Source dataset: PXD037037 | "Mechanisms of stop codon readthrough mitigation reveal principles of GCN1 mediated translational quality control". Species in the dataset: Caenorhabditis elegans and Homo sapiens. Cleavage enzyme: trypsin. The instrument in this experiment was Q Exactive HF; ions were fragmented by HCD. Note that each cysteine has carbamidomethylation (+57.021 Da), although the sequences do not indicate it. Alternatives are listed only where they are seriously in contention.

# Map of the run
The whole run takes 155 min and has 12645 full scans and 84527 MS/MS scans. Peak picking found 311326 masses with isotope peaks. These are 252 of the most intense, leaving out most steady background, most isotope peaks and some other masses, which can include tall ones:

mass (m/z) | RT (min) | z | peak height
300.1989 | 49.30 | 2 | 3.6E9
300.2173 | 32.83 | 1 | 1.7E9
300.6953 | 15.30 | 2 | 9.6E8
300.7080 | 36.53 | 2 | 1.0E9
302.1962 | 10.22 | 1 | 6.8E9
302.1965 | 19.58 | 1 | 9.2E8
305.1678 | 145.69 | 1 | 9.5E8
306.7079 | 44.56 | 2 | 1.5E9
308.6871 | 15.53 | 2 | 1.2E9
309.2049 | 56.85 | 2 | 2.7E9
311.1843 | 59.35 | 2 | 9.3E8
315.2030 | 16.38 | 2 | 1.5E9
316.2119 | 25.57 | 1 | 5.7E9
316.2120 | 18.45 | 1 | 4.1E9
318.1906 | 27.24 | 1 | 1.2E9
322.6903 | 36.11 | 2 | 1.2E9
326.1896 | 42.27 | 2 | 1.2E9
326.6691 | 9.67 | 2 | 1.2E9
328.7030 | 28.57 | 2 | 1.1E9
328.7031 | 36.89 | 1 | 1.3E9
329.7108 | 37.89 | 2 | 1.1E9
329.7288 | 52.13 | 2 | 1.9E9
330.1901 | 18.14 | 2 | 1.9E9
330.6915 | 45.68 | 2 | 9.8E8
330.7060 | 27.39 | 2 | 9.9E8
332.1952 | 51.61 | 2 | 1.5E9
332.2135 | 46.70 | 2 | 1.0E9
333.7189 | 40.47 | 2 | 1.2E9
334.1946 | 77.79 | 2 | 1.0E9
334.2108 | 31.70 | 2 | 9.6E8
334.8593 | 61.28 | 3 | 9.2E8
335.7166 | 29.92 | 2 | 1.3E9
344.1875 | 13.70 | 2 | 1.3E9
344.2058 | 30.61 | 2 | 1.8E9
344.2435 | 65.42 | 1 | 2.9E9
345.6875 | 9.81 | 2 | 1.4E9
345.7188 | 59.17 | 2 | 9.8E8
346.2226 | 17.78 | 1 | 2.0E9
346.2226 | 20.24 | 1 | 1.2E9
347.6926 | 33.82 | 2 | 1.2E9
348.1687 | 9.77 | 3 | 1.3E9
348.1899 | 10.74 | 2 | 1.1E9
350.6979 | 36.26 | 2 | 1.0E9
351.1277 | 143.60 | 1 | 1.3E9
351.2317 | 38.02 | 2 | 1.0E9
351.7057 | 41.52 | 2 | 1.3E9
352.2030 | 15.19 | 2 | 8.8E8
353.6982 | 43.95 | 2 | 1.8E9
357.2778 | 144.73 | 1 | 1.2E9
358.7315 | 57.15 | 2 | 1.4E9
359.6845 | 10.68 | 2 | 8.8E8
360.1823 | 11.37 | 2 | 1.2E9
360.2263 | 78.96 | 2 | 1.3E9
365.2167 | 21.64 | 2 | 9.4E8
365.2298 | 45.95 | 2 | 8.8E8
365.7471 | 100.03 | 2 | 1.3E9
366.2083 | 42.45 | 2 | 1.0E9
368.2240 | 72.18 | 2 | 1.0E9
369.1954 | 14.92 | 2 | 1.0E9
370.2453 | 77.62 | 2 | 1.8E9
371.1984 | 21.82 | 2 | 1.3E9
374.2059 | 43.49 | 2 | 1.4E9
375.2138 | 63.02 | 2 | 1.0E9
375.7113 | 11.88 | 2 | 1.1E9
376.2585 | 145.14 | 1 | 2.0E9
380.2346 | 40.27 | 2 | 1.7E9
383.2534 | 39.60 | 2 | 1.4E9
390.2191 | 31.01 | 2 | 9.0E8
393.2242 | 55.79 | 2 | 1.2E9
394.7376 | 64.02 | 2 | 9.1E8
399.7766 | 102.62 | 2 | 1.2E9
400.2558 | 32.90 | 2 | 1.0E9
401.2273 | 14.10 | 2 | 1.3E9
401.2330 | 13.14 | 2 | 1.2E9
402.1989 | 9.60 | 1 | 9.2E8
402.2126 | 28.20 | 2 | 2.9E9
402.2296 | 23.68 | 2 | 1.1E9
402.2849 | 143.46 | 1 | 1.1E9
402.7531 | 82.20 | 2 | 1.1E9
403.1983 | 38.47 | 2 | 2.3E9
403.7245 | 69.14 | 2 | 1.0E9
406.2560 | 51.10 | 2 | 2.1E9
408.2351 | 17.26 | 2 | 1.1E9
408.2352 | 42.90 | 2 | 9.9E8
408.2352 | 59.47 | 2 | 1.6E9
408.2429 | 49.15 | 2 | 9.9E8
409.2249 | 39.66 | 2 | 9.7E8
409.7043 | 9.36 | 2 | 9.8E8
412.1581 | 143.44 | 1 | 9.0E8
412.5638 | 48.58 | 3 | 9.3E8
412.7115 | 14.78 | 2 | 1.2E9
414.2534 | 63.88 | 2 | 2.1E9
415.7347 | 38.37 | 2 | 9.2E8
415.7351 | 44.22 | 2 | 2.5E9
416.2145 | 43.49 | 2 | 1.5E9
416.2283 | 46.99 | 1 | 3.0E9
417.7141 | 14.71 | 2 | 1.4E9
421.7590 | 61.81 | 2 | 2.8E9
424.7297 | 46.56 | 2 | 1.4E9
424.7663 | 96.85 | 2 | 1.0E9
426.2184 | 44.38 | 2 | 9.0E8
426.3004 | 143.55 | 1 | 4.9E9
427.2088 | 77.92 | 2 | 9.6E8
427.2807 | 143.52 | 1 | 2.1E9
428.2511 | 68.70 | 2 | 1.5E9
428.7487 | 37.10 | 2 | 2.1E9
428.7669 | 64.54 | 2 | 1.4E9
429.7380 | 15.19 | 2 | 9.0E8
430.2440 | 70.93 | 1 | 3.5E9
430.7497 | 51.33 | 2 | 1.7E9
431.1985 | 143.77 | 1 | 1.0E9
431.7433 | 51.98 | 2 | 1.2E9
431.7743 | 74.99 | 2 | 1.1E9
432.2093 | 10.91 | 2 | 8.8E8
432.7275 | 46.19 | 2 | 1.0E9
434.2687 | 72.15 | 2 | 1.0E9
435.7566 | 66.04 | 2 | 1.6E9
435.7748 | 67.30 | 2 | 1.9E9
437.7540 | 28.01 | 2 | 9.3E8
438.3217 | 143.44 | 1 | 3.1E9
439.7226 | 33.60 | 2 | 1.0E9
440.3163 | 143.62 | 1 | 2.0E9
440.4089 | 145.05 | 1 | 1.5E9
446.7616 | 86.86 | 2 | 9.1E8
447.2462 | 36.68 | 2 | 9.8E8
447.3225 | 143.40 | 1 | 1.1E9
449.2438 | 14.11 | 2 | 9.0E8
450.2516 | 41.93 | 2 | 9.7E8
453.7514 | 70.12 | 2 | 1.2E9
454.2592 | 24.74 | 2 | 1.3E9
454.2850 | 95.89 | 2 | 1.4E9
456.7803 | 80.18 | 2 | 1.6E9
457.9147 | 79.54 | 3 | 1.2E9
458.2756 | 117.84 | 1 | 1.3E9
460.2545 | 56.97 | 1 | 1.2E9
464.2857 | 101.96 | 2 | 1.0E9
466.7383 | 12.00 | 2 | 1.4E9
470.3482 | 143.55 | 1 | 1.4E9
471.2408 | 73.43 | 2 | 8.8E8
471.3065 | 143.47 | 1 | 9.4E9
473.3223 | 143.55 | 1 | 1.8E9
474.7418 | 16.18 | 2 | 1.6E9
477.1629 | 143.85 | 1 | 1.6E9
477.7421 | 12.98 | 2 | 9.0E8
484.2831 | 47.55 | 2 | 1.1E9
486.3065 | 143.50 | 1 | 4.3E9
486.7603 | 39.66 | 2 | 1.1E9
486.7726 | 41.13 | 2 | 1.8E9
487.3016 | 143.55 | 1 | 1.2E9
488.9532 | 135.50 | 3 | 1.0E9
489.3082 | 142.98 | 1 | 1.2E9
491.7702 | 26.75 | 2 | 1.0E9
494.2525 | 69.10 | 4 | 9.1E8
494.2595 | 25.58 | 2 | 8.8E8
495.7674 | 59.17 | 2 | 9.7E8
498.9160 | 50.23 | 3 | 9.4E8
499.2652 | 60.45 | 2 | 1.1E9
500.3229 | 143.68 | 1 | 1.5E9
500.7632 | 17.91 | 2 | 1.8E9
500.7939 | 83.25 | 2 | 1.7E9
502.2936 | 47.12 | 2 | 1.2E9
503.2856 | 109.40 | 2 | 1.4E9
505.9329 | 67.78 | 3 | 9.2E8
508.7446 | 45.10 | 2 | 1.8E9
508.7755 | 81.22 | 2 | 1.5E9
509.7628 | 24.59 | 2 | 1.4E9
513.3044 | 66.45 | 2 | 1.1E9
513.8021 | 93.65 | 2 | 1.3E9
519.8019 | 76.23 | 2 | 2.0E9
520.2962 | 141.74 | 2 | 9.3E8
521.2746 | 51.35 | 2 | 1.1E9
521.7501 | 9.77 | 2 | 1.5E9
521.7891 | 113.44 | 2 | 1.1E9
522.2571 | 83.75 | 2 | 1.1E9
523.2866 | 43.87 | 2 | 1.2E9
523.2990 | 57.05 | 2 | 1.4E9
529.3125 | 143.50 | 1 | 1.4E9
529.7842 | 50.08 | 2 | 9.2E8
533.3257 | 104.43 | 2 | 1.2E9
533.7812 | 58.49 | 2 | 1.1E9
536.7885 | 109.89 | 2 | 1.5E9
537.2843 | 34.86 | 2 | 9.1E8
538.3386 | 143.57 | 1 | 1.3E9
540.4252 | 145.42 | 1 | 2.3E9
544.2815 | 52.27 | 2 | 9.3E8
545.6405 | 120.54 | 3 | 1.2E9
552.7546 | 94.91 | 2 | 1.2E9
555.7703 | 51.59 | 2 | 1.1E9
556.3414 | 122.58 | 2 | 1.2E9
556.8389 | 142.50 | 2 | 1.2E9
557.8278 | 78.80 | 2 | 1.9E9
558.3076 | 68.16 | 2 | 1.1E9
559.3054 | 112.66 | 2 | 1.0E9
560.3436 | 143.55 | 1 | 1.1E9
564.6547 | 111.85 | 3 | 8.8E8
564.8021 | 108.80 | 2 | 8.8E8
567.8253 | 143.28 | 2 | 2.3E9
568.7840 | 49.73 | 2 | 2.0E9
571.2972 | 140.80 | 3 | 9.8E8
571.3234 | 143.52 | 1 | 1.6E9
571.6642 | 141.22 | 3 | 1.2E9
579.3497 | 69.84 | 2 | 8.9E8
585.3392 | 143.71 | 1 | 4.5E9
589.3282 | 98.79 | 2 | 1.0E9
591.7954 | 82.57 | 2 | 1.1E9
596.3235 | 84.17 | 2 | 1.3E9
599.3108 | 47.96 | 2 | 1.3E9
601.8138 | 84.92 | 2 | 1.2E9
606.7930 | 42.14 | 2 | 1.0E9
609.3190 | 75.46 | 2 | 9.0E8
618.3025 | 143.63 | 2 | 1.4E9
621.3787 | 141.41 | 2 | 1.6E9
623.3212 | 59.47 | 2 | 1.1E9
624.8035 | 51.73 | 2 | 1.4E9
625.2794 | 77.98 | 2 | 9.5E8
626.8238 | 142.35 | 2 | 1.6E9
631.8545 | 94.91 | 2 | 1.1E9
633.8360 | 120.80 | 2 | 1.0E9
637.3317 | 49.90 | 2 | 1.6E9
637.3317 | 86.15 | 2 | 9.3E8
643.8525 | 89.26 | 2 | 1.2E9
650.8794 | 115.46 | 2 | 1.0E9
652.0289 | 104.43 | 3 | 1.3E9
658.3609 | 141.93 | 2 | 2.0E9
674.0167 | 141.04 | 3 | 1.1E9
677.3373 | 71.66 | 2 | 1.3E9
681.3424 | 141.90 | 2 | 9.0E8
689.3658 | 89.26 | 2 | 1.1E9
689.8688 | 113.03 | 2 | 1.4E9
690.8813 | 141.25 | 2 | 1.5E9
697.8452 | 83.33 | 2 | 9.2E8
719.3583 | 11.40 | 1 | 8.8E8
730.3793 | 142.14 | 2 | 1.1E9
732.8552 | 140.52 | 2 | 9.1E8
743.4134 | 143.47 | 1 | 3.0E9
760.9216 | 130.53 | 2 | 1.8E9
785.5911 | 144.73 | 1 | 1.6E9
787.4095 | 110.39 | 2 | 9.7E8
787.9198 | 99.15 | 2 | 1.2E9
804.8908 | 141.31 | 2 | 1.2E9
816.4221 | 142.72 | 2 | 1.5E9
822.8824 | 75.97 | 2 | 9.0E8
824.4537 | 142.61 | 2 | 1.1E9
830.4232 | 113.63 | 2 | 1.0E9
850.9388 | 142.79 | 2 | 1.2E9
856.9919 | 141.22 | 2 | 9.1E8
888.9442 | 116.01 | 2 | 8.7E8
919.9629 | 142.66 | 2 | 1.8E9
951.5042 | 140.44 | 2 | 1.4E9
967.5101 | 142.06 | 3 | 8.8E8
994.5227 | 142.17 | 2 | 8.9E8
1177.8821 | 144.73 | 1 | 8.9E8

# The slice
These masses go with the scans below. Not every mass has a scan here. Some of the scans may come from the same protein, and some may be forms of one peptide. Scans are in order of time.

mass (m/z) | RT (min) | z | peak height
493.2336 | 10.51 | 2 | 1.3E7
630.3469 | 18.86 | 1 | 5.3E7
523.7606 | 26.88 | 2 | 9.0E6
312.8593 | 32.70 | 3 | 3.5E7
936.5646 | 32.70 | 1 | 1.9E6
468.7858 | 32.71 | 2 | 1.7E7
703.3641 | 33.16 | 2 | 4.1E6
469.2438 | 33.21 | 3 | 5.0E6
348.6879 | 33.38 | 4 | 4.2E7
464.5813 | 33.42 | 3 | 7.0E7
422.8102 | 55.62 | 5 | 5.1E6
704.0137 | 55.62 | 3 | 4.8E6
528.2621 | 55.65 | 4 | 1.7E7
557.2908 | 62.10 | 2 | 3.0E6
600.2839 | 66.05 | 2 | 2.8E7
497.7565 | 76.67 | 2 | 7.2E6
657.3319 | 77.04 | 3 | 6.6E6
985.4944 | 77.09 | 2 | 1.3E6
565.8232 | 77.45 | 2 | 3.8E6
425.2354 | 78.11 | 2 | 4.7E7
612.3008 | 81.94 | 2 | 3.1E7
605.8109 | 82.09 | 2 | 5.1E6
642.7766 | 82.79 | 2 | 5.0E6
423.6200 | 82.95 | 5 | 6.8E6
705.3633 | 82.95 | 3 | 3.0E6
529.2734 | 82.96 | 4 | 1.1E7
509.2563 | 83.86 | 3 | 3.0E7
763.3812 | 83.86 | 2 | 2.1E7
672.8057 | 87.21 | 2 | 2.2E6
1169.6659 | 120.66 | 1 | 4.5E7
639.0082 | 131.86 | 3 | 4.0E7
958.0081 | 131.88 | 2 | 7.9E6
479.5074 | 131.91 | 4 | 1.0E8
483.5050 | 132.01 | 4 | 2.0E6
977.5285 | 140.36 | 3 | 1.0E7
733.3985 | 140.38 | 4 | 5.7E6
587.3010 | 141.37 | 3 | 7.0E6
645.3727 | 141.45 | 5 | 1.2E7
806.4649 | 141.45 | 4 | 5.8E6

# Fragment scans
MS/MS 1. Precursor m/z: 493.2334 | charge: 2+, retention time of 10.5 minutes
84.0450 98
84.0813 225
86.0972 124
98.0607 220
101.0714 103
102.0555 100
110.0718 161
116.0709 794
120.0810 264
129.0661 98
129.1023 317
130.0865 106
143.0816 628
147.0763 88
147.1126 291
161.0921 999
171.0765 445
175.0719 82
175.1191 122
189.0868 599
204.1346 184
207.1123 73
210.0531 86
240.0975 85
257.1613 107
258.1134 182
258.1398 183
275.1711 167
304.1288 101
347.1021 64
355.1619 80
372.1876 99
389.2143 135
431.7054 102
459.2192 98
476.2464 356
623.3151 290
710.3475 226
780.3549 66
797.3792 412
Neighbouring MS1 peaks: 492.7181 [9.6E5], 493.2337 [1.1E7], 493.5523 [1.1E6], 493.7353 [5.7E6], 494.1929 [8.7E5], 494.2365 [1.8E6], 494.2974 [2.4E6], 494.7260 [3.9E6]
Annotated peaks:
* 147.1126 = y1 +K
* 275.1711 = y2 +Q
* 389.2143 = y3 +N
* 476.2464 = y4 +S
* 623.3151 = y5 +F
* 710.3475 = y6 +S
* 797.3792 = y7 +S
* 189.0868 = b2 +ST
* 129.1023 = y1-H2O
* 130.0865 = y1-NH3
* 257.1613 = y2-H2O
* 372.1876 = y3-NH3
* 459.2192 = y4-NH3
* 780.3549 = y7-NH3
* 171.0765 = b2-H2O
* 161.0921 = a2
* 147.0763 = int SS-CO
* 175.0719 = int SS
* 84.0450 = immonium Q-NH3
* 84.0813 = immonium K-NH3
* 101.0714 = immonium Q
* 120.0810 = immonium F
Assignment: STSSFSNQK (confident)
Source protein: DUF4440 domain-containing protein (CELE_Y105C5B.5, Q9U315)

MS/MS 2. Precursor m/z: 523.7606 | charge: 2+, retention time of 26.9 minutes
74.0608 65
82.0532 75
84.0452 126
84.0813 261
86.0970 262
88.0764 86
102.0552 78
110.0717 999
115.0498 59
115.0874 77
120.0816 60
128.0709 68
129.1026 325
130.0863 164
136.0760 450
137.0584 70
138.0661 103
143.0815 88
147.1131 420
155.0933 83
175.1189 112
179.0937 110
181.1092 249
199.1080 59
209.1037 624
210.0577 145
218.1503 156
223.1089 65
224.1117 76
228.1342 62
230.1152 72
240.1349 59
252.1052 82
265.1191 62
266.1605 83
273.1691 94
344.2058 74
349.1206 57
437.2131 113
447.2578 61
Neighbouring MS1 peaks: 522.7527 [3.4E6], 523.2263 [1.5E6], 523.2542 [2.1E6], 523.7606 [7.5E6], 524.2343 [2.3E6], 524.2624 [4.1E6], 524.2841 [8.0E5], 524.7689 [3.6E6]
Annotated peaks: no ion series assigned
Assignment: none found

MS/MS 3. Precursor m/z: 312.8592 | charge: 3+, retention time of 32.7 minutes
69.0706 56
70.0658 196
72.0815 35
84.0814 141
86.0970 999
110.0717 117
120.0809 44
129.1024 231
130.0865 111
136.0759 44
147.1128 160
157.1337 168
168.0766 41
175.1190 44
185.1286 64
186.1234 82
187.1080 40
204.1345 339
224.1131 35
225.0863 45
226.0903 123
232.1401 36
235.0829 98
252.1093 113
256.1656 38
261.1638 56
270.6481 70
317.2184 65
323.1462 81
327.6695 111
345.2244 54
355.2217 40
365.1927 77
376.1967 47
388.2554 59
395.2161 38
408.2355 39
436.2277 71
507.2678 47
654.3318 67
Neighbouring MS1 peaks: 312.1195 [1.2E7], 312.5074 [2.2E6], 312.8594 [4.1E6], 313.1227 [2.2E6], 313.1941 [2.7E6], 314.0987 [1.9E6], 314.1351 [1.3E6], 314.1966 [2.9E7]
Annotated peaks:
* 147.1128 = y1 +K
* 204.1345 = y2 +G
* 317.2184 = y3 +I
* 388.2554 = y4 +A
* 355.2217 = y7(2+) +HAI
* 365.1927 = b3 +INH
* 436.2277 = b4 +A
* 129.1024 = y1-H2O
* 130.0865 = y1-NH3
* 186.1234 = y2-H2O
* 187.1080 = y2-NH3
* 408.2355 = a4
* 157.1337 = int AI-CO
* 185.1286 = int AI
* 224.1131 = int NH-CO
* 252.1093 = int NH
* 256.1656 = int AIA
* 323.1462 = int NHA
* 84.0814 = immonium K-NH3
* 86.0970 = immonium L/I
* 110.0717 = immonium H
Assignment: INHAIAIGK (confident)
Source protein: Pyruvate kinase (pyk-1, B7WNA0)

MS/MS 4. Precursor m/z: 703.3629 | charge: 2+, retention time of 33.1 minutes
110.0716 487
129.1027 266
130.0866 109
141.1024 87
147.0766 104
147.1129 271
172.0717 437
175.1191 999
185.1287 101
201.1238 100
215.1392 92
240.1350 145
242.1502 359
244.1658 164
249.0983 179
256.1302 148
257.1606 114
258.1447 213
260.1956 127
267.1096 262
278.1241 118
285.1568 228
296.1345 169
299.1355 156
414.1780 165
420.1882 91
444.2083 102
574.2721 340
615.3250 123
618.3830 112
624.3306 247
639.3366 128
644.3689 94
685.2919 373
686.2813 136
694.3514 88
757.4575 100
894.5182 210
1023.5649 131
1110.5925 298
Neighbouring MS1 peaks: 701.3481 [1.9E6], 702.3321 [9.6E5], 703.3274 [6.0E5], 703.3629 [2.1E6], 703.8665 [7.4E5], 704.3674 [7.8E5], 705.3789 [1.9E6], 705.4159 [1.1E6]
Annotated peaks:
* 175.1191 = y1 +R
* 644.3689 = y5
* 757.4575 = y6 +L
* 894.5182 = y7 +H
* 1023.5649 = y8 +E
* 1110.5925 = y9 +S
* 624.3306 = y10(2+) +H
* 296.1345 = b3 +SAH
* 615.3250 = y10-H2O(2+)
* 278.1241 = b3-H2O
* 694.3514 = p-H2O(2+)
* 110.0716 = immonium H
Assignment: SAHSEHLEQVIR (confident)
Source protein: MICOS complex subunit MIC60-1 (immt-1, Q22505)

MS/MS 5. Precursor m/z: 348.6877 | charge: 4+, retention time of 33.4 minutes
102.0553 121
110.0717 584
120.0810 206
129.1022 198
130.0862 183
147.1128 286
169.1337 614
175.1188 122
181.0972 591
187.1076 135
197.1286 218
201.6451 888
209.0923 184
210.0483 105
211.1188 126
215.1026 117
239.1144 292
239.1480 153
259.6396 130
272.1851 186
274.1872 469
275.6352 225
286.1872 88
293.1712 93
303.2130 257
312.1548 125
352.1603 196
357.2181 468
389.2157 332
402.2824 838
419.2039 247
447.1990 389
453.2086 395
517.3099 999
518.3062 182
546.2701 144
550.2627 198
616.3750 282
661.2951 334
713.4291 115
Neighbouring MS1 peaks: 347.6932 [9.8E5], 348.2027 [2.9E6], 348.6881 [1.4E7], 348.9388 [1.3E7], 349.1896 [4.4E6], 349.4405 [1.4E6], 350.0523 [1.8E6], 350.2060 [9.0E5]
Annotated peaks:
* 147.1128 = y1 +K
* 303.2130 = y2 +R
* 402.2824 = y3 +V
* 201.6451 = y3(2+)
* 517.3099 = y4 +D
* 616.3750 = y5 +V
* 713.4291 = y6 +P
* 357.2181 = y6(2+)
* 389.2157 = y10(3+)
* 129.1022 = y1-H2O
* 130.0862 = y1-NH3
* 286.1872 = y2-NH3
* 209.0923 = b2-H2O
* 447.1990 = b4-H2O
* 546.2701 = b5-H2O
* 661.2951 = b6-H2O
* 102.0553 = a1
* 169.1337 = int PV-CO
* 187.1076 = int VD-CO
* 197.1286 = int PV
* 211.1188 = int TH-CO
* 215.1026 = int VD
* 239.1144 = int TH
* 312.1548 = int VDP
* 352.1603 = int HVD
* 453.2086 = int THVD
* 550.2627 = int PTHVD
* 110.0717 = immonium H
Assignment: EPTHVDPVDVRK (confident)
Source protein: MICOS complex subunit MIC60-1 (immt-1, Q22505)

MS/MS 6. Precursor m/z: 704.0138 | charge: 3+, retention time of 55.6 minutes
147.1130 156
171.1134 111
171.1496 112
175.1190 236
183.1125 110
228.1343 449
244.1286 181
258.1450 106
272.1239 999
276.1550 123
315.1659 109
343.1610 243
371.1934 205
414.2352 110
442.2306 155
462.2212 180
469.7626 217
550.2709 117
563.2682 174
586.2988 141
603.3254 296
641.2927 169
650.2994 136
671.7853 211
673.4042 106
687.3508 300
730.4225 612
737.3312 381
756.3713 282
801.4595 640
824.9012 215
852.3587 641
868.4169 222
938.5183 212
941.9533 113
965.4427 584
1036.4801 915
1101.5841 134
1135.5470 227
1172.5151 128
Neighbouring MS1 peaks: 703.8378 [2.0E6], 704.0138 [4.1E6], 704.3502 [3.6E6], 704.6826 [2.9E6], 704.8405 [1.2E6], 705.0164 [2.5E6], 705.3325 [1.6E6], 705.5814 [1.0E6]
Annotated peaks:
* 175.1190 = y1 +R
* 673.4042 = y6
* 730.4225 = y7 +G
* 801.4595 = y8 +A
* 938.5183 = y9 +H
* 469.7626 = y9(2+)
* 1101.5841 = y10 +Y
* 756.3713 = y14(2+)
* 824.9012 = y15(2+) +H
* 868.4169 = y16(2+) +S
* 941.9533 = y17(2+) +F
* 228.1343 = b2 +LN
* 1172.5151 = b10
Assignment: LNFSHGSHEYHAGTIANVR (confident)
Source protein: Pyruvate kinase (pyk-1, B7WNA0)

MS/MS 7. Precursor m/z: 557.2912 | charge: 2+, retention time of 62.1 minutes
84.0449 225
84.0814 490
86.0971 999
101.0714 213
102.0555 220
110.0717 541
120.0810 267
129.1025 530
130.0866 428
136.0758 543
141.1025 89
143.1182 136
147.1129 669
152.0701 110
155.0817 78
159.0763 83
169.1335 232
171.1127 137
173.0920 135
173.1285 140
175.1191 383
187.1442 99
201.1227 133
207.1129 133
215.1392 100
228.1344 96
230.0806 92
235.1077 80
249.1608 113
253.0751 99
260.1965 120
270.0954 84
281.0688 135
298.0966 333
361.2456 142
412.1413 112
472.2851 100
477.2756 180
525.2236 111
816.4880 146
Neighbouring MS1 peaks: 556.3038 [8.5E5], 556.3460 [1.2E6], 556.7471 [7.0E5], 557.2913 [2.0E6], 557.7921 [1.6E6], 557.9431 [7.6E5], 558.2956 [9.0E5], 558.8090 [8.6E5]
Annotated peaks:
* 147.1129 = y1 +K
* 260.1965 = y2 +L
* 361.2456 = y3 +T
* 816.4880 = y7
* 477.2756 = y8(2+) +H
* 298.0966 = b2 +CH
* 412.1413 = b3 +N
* 525.2236 = b4 +L
* 129.1025 = y1-H2O
* 130.0866 = y1-NH3
* 187.1442 = int TL-CO
* 215.1392 = int TL
* 228.1344 = int NL
* 84.0814 = immonium K-NH3
* 86.0971 = immonium L/I
* 110.0717 = immonium H
Assignment: CHNLIDTLK (confident)
Source protein: MICOS complex subunit MIC60-1 (immt-1, Q22505)

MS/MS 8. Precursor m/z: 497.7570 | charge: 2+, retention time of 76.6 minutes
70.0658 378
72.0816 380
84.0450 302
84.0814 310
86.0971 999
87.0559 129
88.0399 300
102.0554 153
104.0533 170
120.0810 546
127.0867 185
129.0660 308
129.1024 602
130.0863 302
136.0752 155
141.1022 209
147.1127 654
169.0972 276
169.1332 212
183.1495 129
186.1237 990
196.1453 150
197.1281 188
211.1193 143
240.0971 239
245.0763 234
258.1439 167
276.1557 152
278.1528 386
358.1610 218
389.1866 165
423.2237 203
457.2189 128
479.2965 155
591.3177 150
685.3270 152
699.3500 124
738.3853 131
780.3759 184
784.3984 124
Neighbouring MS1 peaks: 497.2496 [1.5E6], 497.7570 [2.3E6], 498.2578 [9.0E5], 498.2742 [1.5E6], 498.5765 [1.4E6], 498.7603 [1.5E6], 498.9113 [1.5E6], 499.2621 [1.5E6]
Annotated peaks:
* 147.1127 = y1 +K
* 278.1528 = y2 +M
* 591.3177 = y5 +ALE
* 738.3853 = y6 +F
* 129.1024 = y1-H2O
* 130.0863 = y1-NH3
* 389.1866 = y3-H2O
* 240.0971 = b2-NH3
* 457.2189 = b4-H2O
* 699.3500 = b6-H2O
* 84.0450 = immonium E-H2O
* 84.0814 = immonium K-NH3
* 86.0971 = immonium L/I
* 102.0554 = immonium E
* 104.0533 = immonium M
* 120.0810 = immonium F
Assignment: QQFALEMK (confident)
Source protein: MICOS complex subunit MIC60-1 (immt-1, Q22505)

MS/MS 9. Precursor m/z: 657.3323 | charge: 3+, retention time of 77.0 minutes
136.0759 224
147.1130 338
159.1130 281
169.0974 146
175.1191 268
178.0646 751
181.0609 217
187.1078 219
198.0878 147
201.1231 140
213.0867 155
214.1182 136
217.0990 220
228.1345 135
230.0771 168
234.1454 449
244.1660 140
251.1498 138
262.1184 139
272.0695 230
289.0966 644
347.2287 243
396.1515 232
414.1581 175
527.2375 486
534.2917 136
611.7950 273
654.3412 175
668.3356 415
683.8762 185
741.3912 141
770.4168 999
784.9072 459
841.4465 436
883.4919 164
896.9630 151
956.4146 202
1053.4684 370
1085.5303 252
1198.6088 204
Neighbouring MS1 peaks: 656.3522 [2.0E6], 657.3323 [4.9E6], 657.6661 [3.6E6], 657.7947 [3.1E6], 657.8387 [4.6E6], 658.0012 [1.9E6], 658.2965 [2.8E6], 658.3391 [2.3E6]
Annotated peaks:
* 147.1130 = y1 +K
* 234.1454 = y2 +S
* 347.2287 = y3 +I
* 683.8762 = y11(2+)
* 741.3912 = y12(2+) +D
* 784.9072 = y13(2+) +S
* 841.4465 = y14(2+) +L
* 289.0966 = b2 +CQ
* 896.9630 = y15-NH3(2+)
* 272.0695 = b2-NH3
Assignment: CQLSDQQVREELHISK (fairly confident)
Source protein: MICOS complex subunit MIC60-1 (immt-1, Q22505)

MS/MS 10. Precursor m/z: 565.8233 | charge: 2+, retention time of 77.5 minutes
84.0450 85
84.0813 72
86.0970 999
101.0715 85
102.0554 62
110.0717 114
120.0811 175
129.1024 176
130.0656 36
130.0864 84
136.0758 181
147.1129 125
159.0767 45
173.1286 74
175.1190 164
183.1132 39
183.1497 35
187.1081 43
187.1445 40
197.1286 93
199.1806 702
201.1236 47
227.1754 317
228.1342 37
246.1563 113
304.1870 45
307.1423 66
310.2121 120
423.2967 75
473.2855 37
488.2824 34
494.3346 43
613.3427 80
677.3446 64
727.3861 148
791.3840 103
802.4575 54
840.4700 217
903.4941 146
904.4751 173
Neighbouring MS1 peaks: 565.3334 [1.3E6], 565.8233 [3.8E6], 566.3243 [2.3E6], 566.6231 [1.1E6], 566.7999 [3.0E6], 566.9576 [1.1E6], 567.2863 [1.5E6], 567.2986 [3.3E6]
Annotated peaks:
* 175.1190 = y1 +R
* 246.1563 = y2 +A
* 473.2855 = y4 +NI
* 677.3446 = y6 +GM[Oxidation]
* 791.3840 = y7 +N
* 904.4751 = y8 +L
* 227.1754 = b2 +LI
* 613.3427 = y6-CH4SO
* 727.3861 = y7-CH4SO
* 840.4700 = y8-CH4SO
* 199.1806 = a2
* 228.1342 = int LN
* 86.0970 = immonium L/I
Assignment: LILNGM[Oxidation]NIAR (confident)
Source protein: Pyruvate kinase (pyk-1, B7WNA0)

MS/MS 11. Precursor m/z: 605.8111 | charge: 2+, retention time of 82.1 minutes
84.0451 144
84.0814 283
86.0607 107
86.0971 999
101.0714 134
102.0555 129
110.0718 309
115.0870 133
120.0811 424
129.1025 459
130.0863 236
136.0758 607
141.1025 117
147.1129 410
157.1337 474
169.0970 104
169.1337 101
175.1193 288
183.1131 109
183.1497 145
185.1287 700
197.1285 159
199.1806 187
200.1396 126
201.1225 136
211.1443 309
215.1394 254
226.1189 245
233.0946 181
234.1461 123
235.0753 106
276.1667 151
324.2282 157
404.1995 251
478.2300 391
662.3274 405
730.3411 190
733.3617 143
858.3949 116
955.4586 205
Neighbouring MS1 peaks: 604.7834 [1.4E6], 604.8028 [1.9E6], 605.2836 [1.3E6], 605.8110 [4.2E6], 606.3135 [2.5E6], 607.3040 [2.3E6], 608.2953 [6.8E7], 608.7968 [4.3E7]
Annotated peaks:
* 147.1129 = y1 +K
* 234.1461 = y2 +S
* 730.3411 = y6
* 858.3949 = y7 +Q
* 955.4586 = y8 +P
* 478.2300 = y8(2+)
* 185.1287 = b2 +AL
* 129.1025 = y1-H2O
* 130.0863 = y1-NH3
* 157.1337 = a2
* 141.1025 = int AP-CO
* 169.0970 = int AP
* 226.1189 = int PQ
* 84.0451 = immonium Q-NH3
* 84.0814 = immonium K-NH3
* 86.0971 = immonium L/I
* 101.0714 = immonium Q
* 120.0811 = immonium F
* 136.0758 = immonium Y
Assignment: ALAPQFDAYSK (confident)
Source protein: DUF4440 domain-containing protein (CELE_Y105C5B.5, Q9U315)

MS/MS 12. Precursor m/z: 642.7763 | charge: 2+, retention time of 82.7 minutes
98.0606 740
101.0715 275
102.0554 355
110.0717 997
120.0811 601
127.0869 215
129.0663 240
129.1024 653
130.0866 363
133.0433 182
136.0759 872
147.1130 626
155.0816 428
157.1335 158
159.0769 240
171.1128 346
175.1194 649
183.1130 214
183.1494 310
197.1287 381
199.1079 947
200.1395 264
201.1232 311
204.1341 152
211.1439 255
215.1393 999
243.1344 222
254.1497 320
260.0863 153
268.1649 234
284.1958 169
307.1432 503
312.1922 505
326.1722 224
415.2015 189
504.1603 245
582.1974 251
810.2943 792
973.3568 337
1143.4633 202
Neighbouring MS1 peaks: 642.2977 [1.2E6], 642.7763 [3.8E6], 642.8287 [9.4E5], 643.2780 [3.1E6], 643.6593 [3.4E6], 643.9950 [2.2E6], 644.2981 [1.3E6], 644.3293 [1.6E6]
Annotated peaks: no ion series assigned
Assignment: no confident match

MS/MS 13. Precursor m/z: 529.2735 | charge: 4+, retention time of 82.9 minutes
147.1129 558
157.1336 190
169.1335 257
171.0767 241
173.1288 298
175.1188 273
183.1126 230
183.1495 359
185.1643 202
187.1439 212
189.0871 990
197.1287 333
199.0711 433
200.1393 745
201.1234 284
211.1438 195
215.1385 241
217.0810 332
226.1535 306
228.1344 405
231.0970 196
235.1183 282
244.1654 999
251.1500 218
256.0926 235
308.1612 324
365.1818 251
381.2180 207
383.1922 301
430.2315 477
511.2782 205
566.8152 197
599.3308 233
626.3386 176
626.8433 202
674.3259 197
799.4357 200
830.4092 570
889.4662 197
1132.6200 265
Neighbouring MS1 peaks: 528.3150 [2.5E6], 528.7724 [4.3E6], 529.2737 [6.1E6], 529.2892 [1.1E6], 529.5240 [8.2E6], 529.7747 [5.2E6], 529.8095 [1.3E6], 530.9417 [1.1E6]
Annotated peaks:
* 147.1129 = y1 +K
* 244.1654 = y2 +P
* 381.2180 = y3 +H
* 599.3308 = y5 +AF
* 799.4357 = y7 +TV
* 1132.6200 = y10 +PVH
* 566.8152 = y10(2+)
* 217.0810 = b2 +DT
* 226.1535 = y2-H2O
* 626.3386 = y11-H2O(2+)
* 626.8433 = y11-NH3(2+)
* 199.0711 = b2-H2O
* 189.0871 = a2
Assignment: DTDGTELIHPVHTVAFHPK (fairly confident)
Source protein: Mitotic checkpoint protein bub-3 (bub-3, Q9XWH0)

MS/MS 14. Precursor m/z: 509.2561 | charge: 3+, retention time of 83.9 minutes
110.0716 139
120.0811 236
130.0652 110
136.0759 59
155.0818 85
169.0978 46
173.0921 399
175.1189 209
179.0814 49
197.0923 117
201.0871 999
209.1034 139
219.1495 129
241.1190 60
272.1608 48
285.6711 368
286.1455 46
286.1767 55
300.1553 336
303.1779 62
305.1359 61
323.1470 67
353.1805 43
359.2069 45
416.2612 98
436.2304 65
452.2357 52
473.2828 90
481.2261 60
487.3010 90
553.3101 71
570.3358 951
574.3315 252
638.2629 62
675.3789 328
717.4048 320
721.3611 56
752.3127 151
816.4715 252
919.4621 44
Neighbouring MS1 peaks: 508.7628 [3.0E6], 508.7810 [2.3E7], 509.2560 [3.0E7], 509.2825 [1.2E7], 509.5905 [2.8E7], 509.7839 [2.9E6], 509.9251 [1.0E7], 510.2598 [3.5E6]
Annotated peaks:
* 175.1189 = y1 +R
* 303.1779 = y2 +Q
* 416.2612 = y3 +L
* 487.3010 = y4 +A
* 574.3315 = y5 +S
* 675.3789 = y6 +T
* 209.1034 = b2 +HA
* 323.1470 = b3 +N
* 638.2629 = b5 +WE
* 752.3127 = b6 +N
* 305.1359 = b3-H2O
* 272.1608 = int SAL
* 110.0716 = immonium H
Assignment: HANWENVTSALQR (confident)
Source protein: MICOS complex subunit MIC60-1 (immt-1, Q22505)

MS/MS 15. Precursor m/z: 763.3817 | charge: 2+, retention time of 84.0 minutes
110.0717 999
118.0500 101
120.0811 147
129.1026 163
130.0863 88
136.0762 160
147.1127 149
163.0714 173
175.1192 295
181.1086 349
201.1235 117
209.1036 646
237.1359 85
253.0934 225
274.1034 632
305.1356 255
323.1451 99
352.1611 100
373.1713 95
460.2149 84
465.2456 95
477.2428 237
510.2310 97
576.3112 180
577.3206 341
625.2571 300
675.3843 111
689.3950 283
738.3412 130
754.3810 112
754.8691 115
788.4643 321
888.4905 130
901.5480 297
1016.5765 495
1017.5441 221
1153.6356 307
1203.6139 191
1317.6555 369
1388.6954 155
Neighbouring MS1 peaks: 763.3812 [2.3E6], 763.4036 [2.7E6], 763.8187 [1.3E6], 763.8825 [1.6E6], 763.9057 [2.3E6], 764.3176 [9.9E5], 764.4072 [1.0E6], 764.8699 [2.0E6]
The same neutral mass as scan 14, in a different charge state and at about the same time. Shared peaks include scan 14's b2, b3, y1 and y6.
Annotated peaks:
* 175.1192 = y1 +R
* 675.3843 = y6
* 888.4905 = y8 +NV
* 1203.6139 = y10 +WE
* 1317.6555 = y11 +N
* 1388.6954 = y12 +A
* 209.1036 = b2 +HA
* 323.1451 = b3 +N
* 305.1356 = b3-H2O
* 181.1086 = a2
* 754.3810 = p-H2O(2+)
* 754.8691 = p-NH3(2+)
* 201.1235 = int VT
* 110.0717 = immonium H
Assignment: HANWENVTSALQR (confident)
Source protein: MICOS complex subunit MIC60-1 (immt-1, Q22505)

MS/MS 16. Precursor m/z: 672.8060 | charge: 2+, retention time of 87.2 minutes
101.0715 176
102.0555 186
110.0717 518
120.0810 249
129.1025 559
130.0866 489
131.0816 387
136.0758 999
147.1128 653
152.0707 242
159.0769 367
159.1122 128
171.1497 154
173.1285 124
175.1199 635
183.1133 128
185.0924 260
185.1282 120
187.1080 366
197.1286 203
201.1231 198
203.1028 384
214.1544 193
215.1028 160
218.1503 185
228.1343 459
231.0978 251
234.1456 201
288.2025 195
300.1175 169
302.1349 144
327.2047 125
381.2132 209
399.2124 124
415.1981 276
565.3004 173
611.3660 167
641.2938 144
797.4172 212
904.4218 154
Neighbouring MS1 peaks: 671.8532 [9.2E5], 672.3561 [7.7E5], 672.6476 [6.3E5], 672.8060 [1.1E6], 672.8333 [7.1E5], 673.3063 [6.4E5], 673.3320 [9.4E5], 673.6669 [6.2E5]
Annotated peaks:
* 147.1128 = y1 +K
* 234.1456 = y2 +S
* 381.2132 = y3 +F
* 641.2938 = y5 +EM
* 159.0769 = b2 +SA
* 129.1025 = y1-H2O
* 130.0866 = y1-NH3
* 131.0816 = a2
* 102.0555 = immonium E
* 120.0810 = immonium F
Assignment: SATTDDIEMFSK (fairly confident)
Source protein: V-type proton ATPase 116 kDa subunit a 4 (vha-7, B2MZD0)

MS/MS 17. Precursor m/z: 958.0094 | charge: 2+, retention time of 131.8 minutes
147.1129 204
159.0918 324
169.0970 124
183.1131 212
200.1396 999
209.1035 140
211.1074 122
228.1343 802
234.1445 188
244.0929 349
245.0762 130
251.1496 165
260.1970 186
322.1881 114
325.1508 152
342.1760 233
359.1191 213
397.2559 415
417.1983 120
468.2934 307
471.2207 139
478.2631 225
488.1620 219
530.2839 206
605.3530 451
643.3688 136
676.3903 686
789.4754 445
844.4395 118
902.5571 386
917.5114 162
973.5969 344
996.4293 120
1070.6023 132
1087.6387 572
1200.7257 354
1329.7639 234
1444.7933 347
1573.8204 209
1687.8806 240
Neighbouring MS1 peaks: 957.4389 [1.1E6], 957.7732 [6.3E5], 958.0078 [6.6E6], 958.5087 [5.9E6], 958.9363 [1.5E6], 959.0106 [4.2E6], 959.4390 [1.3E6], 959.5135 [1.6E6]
Annotated peaks:
* 147.1129 = y1 +K
* 260.1970 = y2 +L
* 397.2559 = y3 +H
* 468.2934 = y4 +A
* 605.3530 = y5 +H
* 676.3903 = y6 +A
* 789.4754 = y7 +I
* 902.5571 = y8 +L
* 973.5969 = y9 +A
* 1087.6387 = y10 +N
* 1200.7257 = y11 +L
* 1329.7639 = y12 +E
* 1444.7933 = y13 +D
* 1687.8806 = y15 +NE
* 844.4395 = y15(2+)
* 228.1343 = b2 +NL
* 342.1760 = b3 +N
* 471.2207 = b4 +E
* 1070.6023 = y10-NH3
* 211.1074 = b2-NH3
* 325.1508 = b3-NH3
* 996.4293 = b9-NH3
* 200.1396 = a2
* 209.1035 = int AH
* 244.0929 = int NE
* 245.0762 = int ED
* 251.1496 = int HL
* 322.1881 = int IAH
* 359.1191 = int NED
* 417.1983 = int AHAH
* 488.1620 = int NEDE
Assignment: NLNEDELNALIAHAHLK (confident)
Source protein: MICOS complex subunit MIC60-1 (immt-1, Q22505)

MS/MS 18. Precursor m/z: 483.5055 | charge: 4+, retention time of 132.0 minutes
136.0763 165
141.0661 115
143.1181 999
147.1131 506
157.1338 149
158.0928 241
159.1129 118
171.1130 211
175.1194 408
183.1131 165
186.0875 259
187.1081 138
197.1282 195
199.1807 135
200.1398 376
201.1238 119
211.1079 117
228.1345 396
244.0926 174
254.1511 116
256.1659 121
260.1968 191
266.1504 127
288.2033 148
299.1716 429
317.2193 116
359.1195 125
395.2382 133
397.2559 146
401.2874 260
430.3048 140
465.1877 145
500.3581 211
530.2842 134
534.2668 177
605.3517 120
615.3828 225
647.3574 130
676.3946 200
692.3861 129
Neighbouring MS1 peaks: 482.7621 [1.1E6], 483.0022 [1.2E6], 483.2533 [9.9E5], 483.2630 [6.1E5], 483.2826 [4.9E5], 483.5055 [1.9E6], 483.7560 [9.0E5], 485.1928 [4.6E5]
Annotated peaks: no ion series assigned
Assignment: no peptide assigned

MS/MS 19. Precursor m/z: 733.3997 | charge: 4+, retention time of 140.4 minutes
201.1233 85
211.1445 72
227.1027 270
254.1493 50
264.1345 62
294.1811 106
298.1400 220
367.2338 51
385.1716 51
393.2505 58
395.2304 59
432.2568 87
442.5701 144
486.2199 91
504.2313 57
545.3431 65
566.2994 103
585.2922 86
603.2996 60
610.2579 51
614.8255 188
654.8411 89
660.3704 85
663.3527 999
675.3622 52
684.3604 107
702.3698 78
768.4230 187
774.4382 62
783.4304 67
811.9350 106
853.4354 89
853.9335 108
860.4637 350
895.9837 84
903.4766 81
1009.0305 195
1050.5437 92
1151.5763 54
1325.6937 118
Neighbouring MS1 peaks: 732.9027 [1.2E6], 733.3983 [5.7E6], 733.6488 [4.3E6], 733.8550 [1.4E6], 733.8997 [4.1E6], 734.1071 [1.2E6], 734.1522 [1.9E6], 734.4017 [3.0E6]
Annotated peaks:
* 566.2994 = y9(2+)
* 614.8255 = y10(2+) +P
* 1325.6937 = y11 +P
* 663.3527 = y11(2+)
* 442.5701 = y11(3+)
* 768.4230 = y13(2+) +PI
* 811.9350 = y14(2+) +S
* 860.4637 = y15(2+) +P
* 895.9837 = y16(2+) +A
* 1009.0305 = y18(2+) +PE
* 702.3698 = b7
* 654.8411 = y11-NH3(2+)
* 684.3604 = b7-H2O
* 783.4304 = b8-H2O
* 201.1233 = int VT
* 211.1445 = int IP
* 227.1027 = int PE
* 298.1400 = int PEA
* 385.1716 = int EAPS
* 395.2304 = int PSPI
Assignment: VVVTSDTVIPEAPSPIPPPAQFEEVRR (fairly confident)
Source protein: Uncharacterized protein (CELE_W05B5.1, F5GUH2)

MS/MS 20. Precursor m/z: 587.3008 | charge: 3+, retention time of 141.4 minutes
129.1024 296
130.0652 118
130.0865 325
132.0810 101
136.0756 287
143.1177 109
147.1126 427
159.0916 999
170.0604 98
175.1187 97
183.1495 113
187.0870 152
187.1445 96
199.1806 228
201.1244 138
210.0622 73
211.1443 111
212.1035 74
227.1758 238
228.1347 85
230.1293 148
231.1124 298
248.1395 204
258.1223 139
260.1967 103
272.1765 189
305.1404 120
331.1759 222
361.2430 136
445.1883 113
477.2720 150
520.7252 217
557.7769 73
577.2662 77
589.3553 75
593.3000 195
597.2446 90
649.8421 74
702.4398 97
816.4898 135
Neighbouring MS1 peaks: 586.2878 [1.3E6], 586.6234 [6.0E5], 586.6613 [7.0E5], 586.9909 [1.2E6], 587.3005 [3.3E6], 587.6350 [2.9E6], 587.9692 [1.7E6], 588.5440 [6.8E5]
Compared with scan 7, the neutral mass is about 646.31 Da heavier. The peaks in common include that scan's y1, y2 and y3.
Annotated peaks:
* 147.1126 = y1 +K
* 260.1967 = y2 +L
* 361.2430 = y3 +T
* 589.3553 = y5 +ID
* 702.4398 = y6 +L
* 557.7769 = y9(2+) +CHN[Deamidated]
* 593.3000 = y10(2+) +A
* 649.8421 = y11(2+) +I
* 129.1024 = y1-H2O
* 130.0865 = y1-NH3
* 230.1293 = y4-NH3(2+)
* 258.1223 = b2-H2O
* 445.1883 = b3-NH3
* 520.7252 = b8-H2O(2+)
* 577.2662 = b9-H2O(2+)
* 248.1395 = a2
* 199.1806 = int LI-CO
* 227.1758 = int LI
* 159.0916 = immonium W
Assignment: QFWIACHN[Deamidated]LIDTLK (leaning)
Source protein: MICOS complex subunit MIC60-1 (immt-1, Q22505), if the peptide is right

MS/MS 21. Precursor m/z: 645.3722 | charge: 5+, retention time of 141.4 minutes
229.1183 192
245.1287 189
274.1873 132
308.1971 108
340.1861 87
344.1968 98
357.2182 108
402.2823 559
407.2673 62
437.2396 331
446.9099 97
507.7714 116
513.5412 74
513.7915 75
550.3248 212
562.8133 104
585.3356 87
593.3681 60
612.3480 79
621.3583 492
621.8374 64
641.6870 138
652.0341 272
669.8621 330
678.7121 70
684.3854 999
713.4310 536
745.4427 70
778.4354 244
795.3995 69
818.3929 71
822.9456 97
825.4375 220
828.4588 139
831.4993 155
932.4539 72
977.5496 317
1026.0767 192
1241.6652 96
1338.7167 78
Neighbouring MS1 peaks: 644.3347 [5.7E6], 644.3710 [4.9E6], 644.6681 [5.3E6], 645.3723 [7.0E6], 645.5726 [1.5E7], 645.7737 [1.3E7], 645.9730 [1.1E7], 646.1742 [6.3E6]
Against scan 5, the neutral mass is about 1831.10 Da heavier. The peaks in common include scan 5's y3, y6 and y6(2+).
Annotated peaks:
* 402.2823 = y3 +VRK
* 713.4310 = y6 +PVD
* 357.2182 = y6(2+)
* 828.4588 = y7 +D
* 822.9456 = y14(2+)
* 977.5496 = y17(2+) +PVL
* 652.0341 = y17(3+)
* 1026.0767 = y18(2+) +P
* 684.3854 = y18(3+)
* 229.1183 = b2 +EV
* 778.4354 = b7
* 308.1971 = int LPP
* 340.1861 = int PLE
* 407.2673 = int VLPP
* 437.2396 = int PPLE
* 550.3248 = int PPLEL
* 621.3583 = int PPLELA
Assignment: EVLPPLELAPLPPVLPREPTHVDPVDVRK (fairly confident)
Source protein: MICOS complex subunit MIC60-1 (immt-1, Q22505)

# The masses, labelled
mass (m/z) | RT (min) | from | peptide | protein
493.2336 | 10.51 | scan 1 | STSSFSNQK | DUF4440 domain-containing protein (Q9U315)
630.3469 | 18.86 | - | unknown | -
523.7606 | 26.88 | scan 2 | unknown | -
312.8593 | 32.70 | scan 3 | INHAIAIGK | pyk-1
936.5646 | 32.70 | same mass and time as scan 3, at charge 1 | INHAIAIGK | pyk-1
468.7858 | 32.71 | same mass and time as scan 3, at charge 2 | INHAIAIGK | pyk-1
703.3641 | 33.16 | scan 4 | SAHSEHLEQVIR | immt-1
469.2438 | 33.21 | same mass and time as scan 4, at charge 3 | SAHSEHLEQVIR | immt-1
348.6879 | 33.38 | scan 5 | EPTHVDPVDVRK | immt-1
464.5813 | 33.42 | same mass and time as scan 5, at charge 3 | EPTHVDPVDVRK | immt-1
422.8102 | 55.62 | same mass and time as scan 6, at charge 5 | LNFSHGSHEYHAGTIANVR | pyk-1
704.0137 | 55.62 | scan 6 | LNFSHGSHEYHAGTIANVR | pyk-1
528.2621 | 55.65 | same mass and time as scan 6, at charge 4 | LNFSHGSHEYHAGTIANVR | pyk-1
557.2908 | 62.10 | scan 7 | CHNLIDTLK | immt-1
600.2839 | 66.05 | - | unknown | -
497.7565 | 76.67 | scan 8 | QQFALEMK | immt-1
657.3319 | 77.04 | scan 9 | CQLSDQQVREELHISK | immt-1
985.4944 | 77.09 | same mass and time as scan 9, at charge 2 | CQLSDQQVREELHISK | immt-1
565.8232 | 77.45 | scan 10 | LILNGM[Oxidation]NIAR | pyk-1
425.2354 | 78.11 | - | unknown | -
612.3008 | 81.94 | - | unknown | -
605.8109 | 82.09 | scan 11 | ALAPQFDAYSK | DUF4440 domain-containing protein (Q9U315)
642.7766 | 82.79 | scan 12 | unknown | -
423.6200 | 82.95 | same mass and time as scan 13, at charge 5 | DTDGTELIHPVHTVAFHPK | bub-3
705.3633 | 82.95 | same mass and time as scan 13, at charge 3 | DTDGTELIHPVHTVAFHPK | bub-3
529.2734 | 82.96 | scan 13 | DTDGTELIHPVHTVAFHPK | bub-3
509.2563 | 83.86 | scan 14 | HANWENVTSALQR | immt-1
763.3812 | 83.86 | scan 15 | HANWENVTSALQR | immt-1
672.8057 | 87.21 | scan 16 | SATTDDIEMFSK | vha-7
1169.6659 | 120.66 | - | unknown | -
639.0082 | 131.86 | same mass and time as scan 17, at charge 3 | NLNEDELNALIAHAHLK | immt-1
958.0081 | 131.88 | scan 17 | NLNEDELNALIAHAHLK | immt-1
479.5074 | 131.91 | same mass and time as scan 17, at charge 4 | NLNEDELNALIAHAHLK | immt-1
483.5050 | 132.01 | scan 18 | unknown | -
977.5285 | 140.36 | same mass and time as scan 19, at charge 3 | VVVTSDTVIPEAPSPIPPPAQFEEVRR | Uncharacterized protein (F5GUH2)
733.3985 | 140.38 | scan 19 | VVVTSDTVIPEAPSPIPPPAQFEEVRR | Uncharacterized protein (F5GUH2)
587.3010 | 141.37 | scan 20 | QFWIACHN[Deamidated]LIDTLK (uncertain) | immt-1, if the peptide is right
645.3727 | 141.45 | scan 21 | EVLPPLELAPLPPVLPREPTHVDPVDVRK | immt-1
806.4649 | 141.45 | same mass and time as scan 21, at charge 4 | EVLPPLELAPLPPVLPREPTHVDPVDVRK | immt-1

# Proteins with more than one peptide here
- Scans 1 and 11: 2 peptides of DUF4440 domain-containing protein (CELE_Y105C5B.5, Q9U315). These scans cover residues 11-21 and 69-77 of its 127 residues.
- Scans 3, 6 and 10: 3 peptides of Pyruvate kinase (pyk-1, B7WNA0). These scans cover residues 450-478 and 872-880 of its 913 residues.
- Scans 4, 5, 7, 8, 9, 14, 15, 17 and 21: 8 peptides of MICOS complex subunit MIC60-1 (immt-1, Q22505). These scans cover residues 114-142, 208-220, 304-311, 325-341, 347-362, 418-429 and 492-500 of its 679 residues. Scan 20 may belong here too.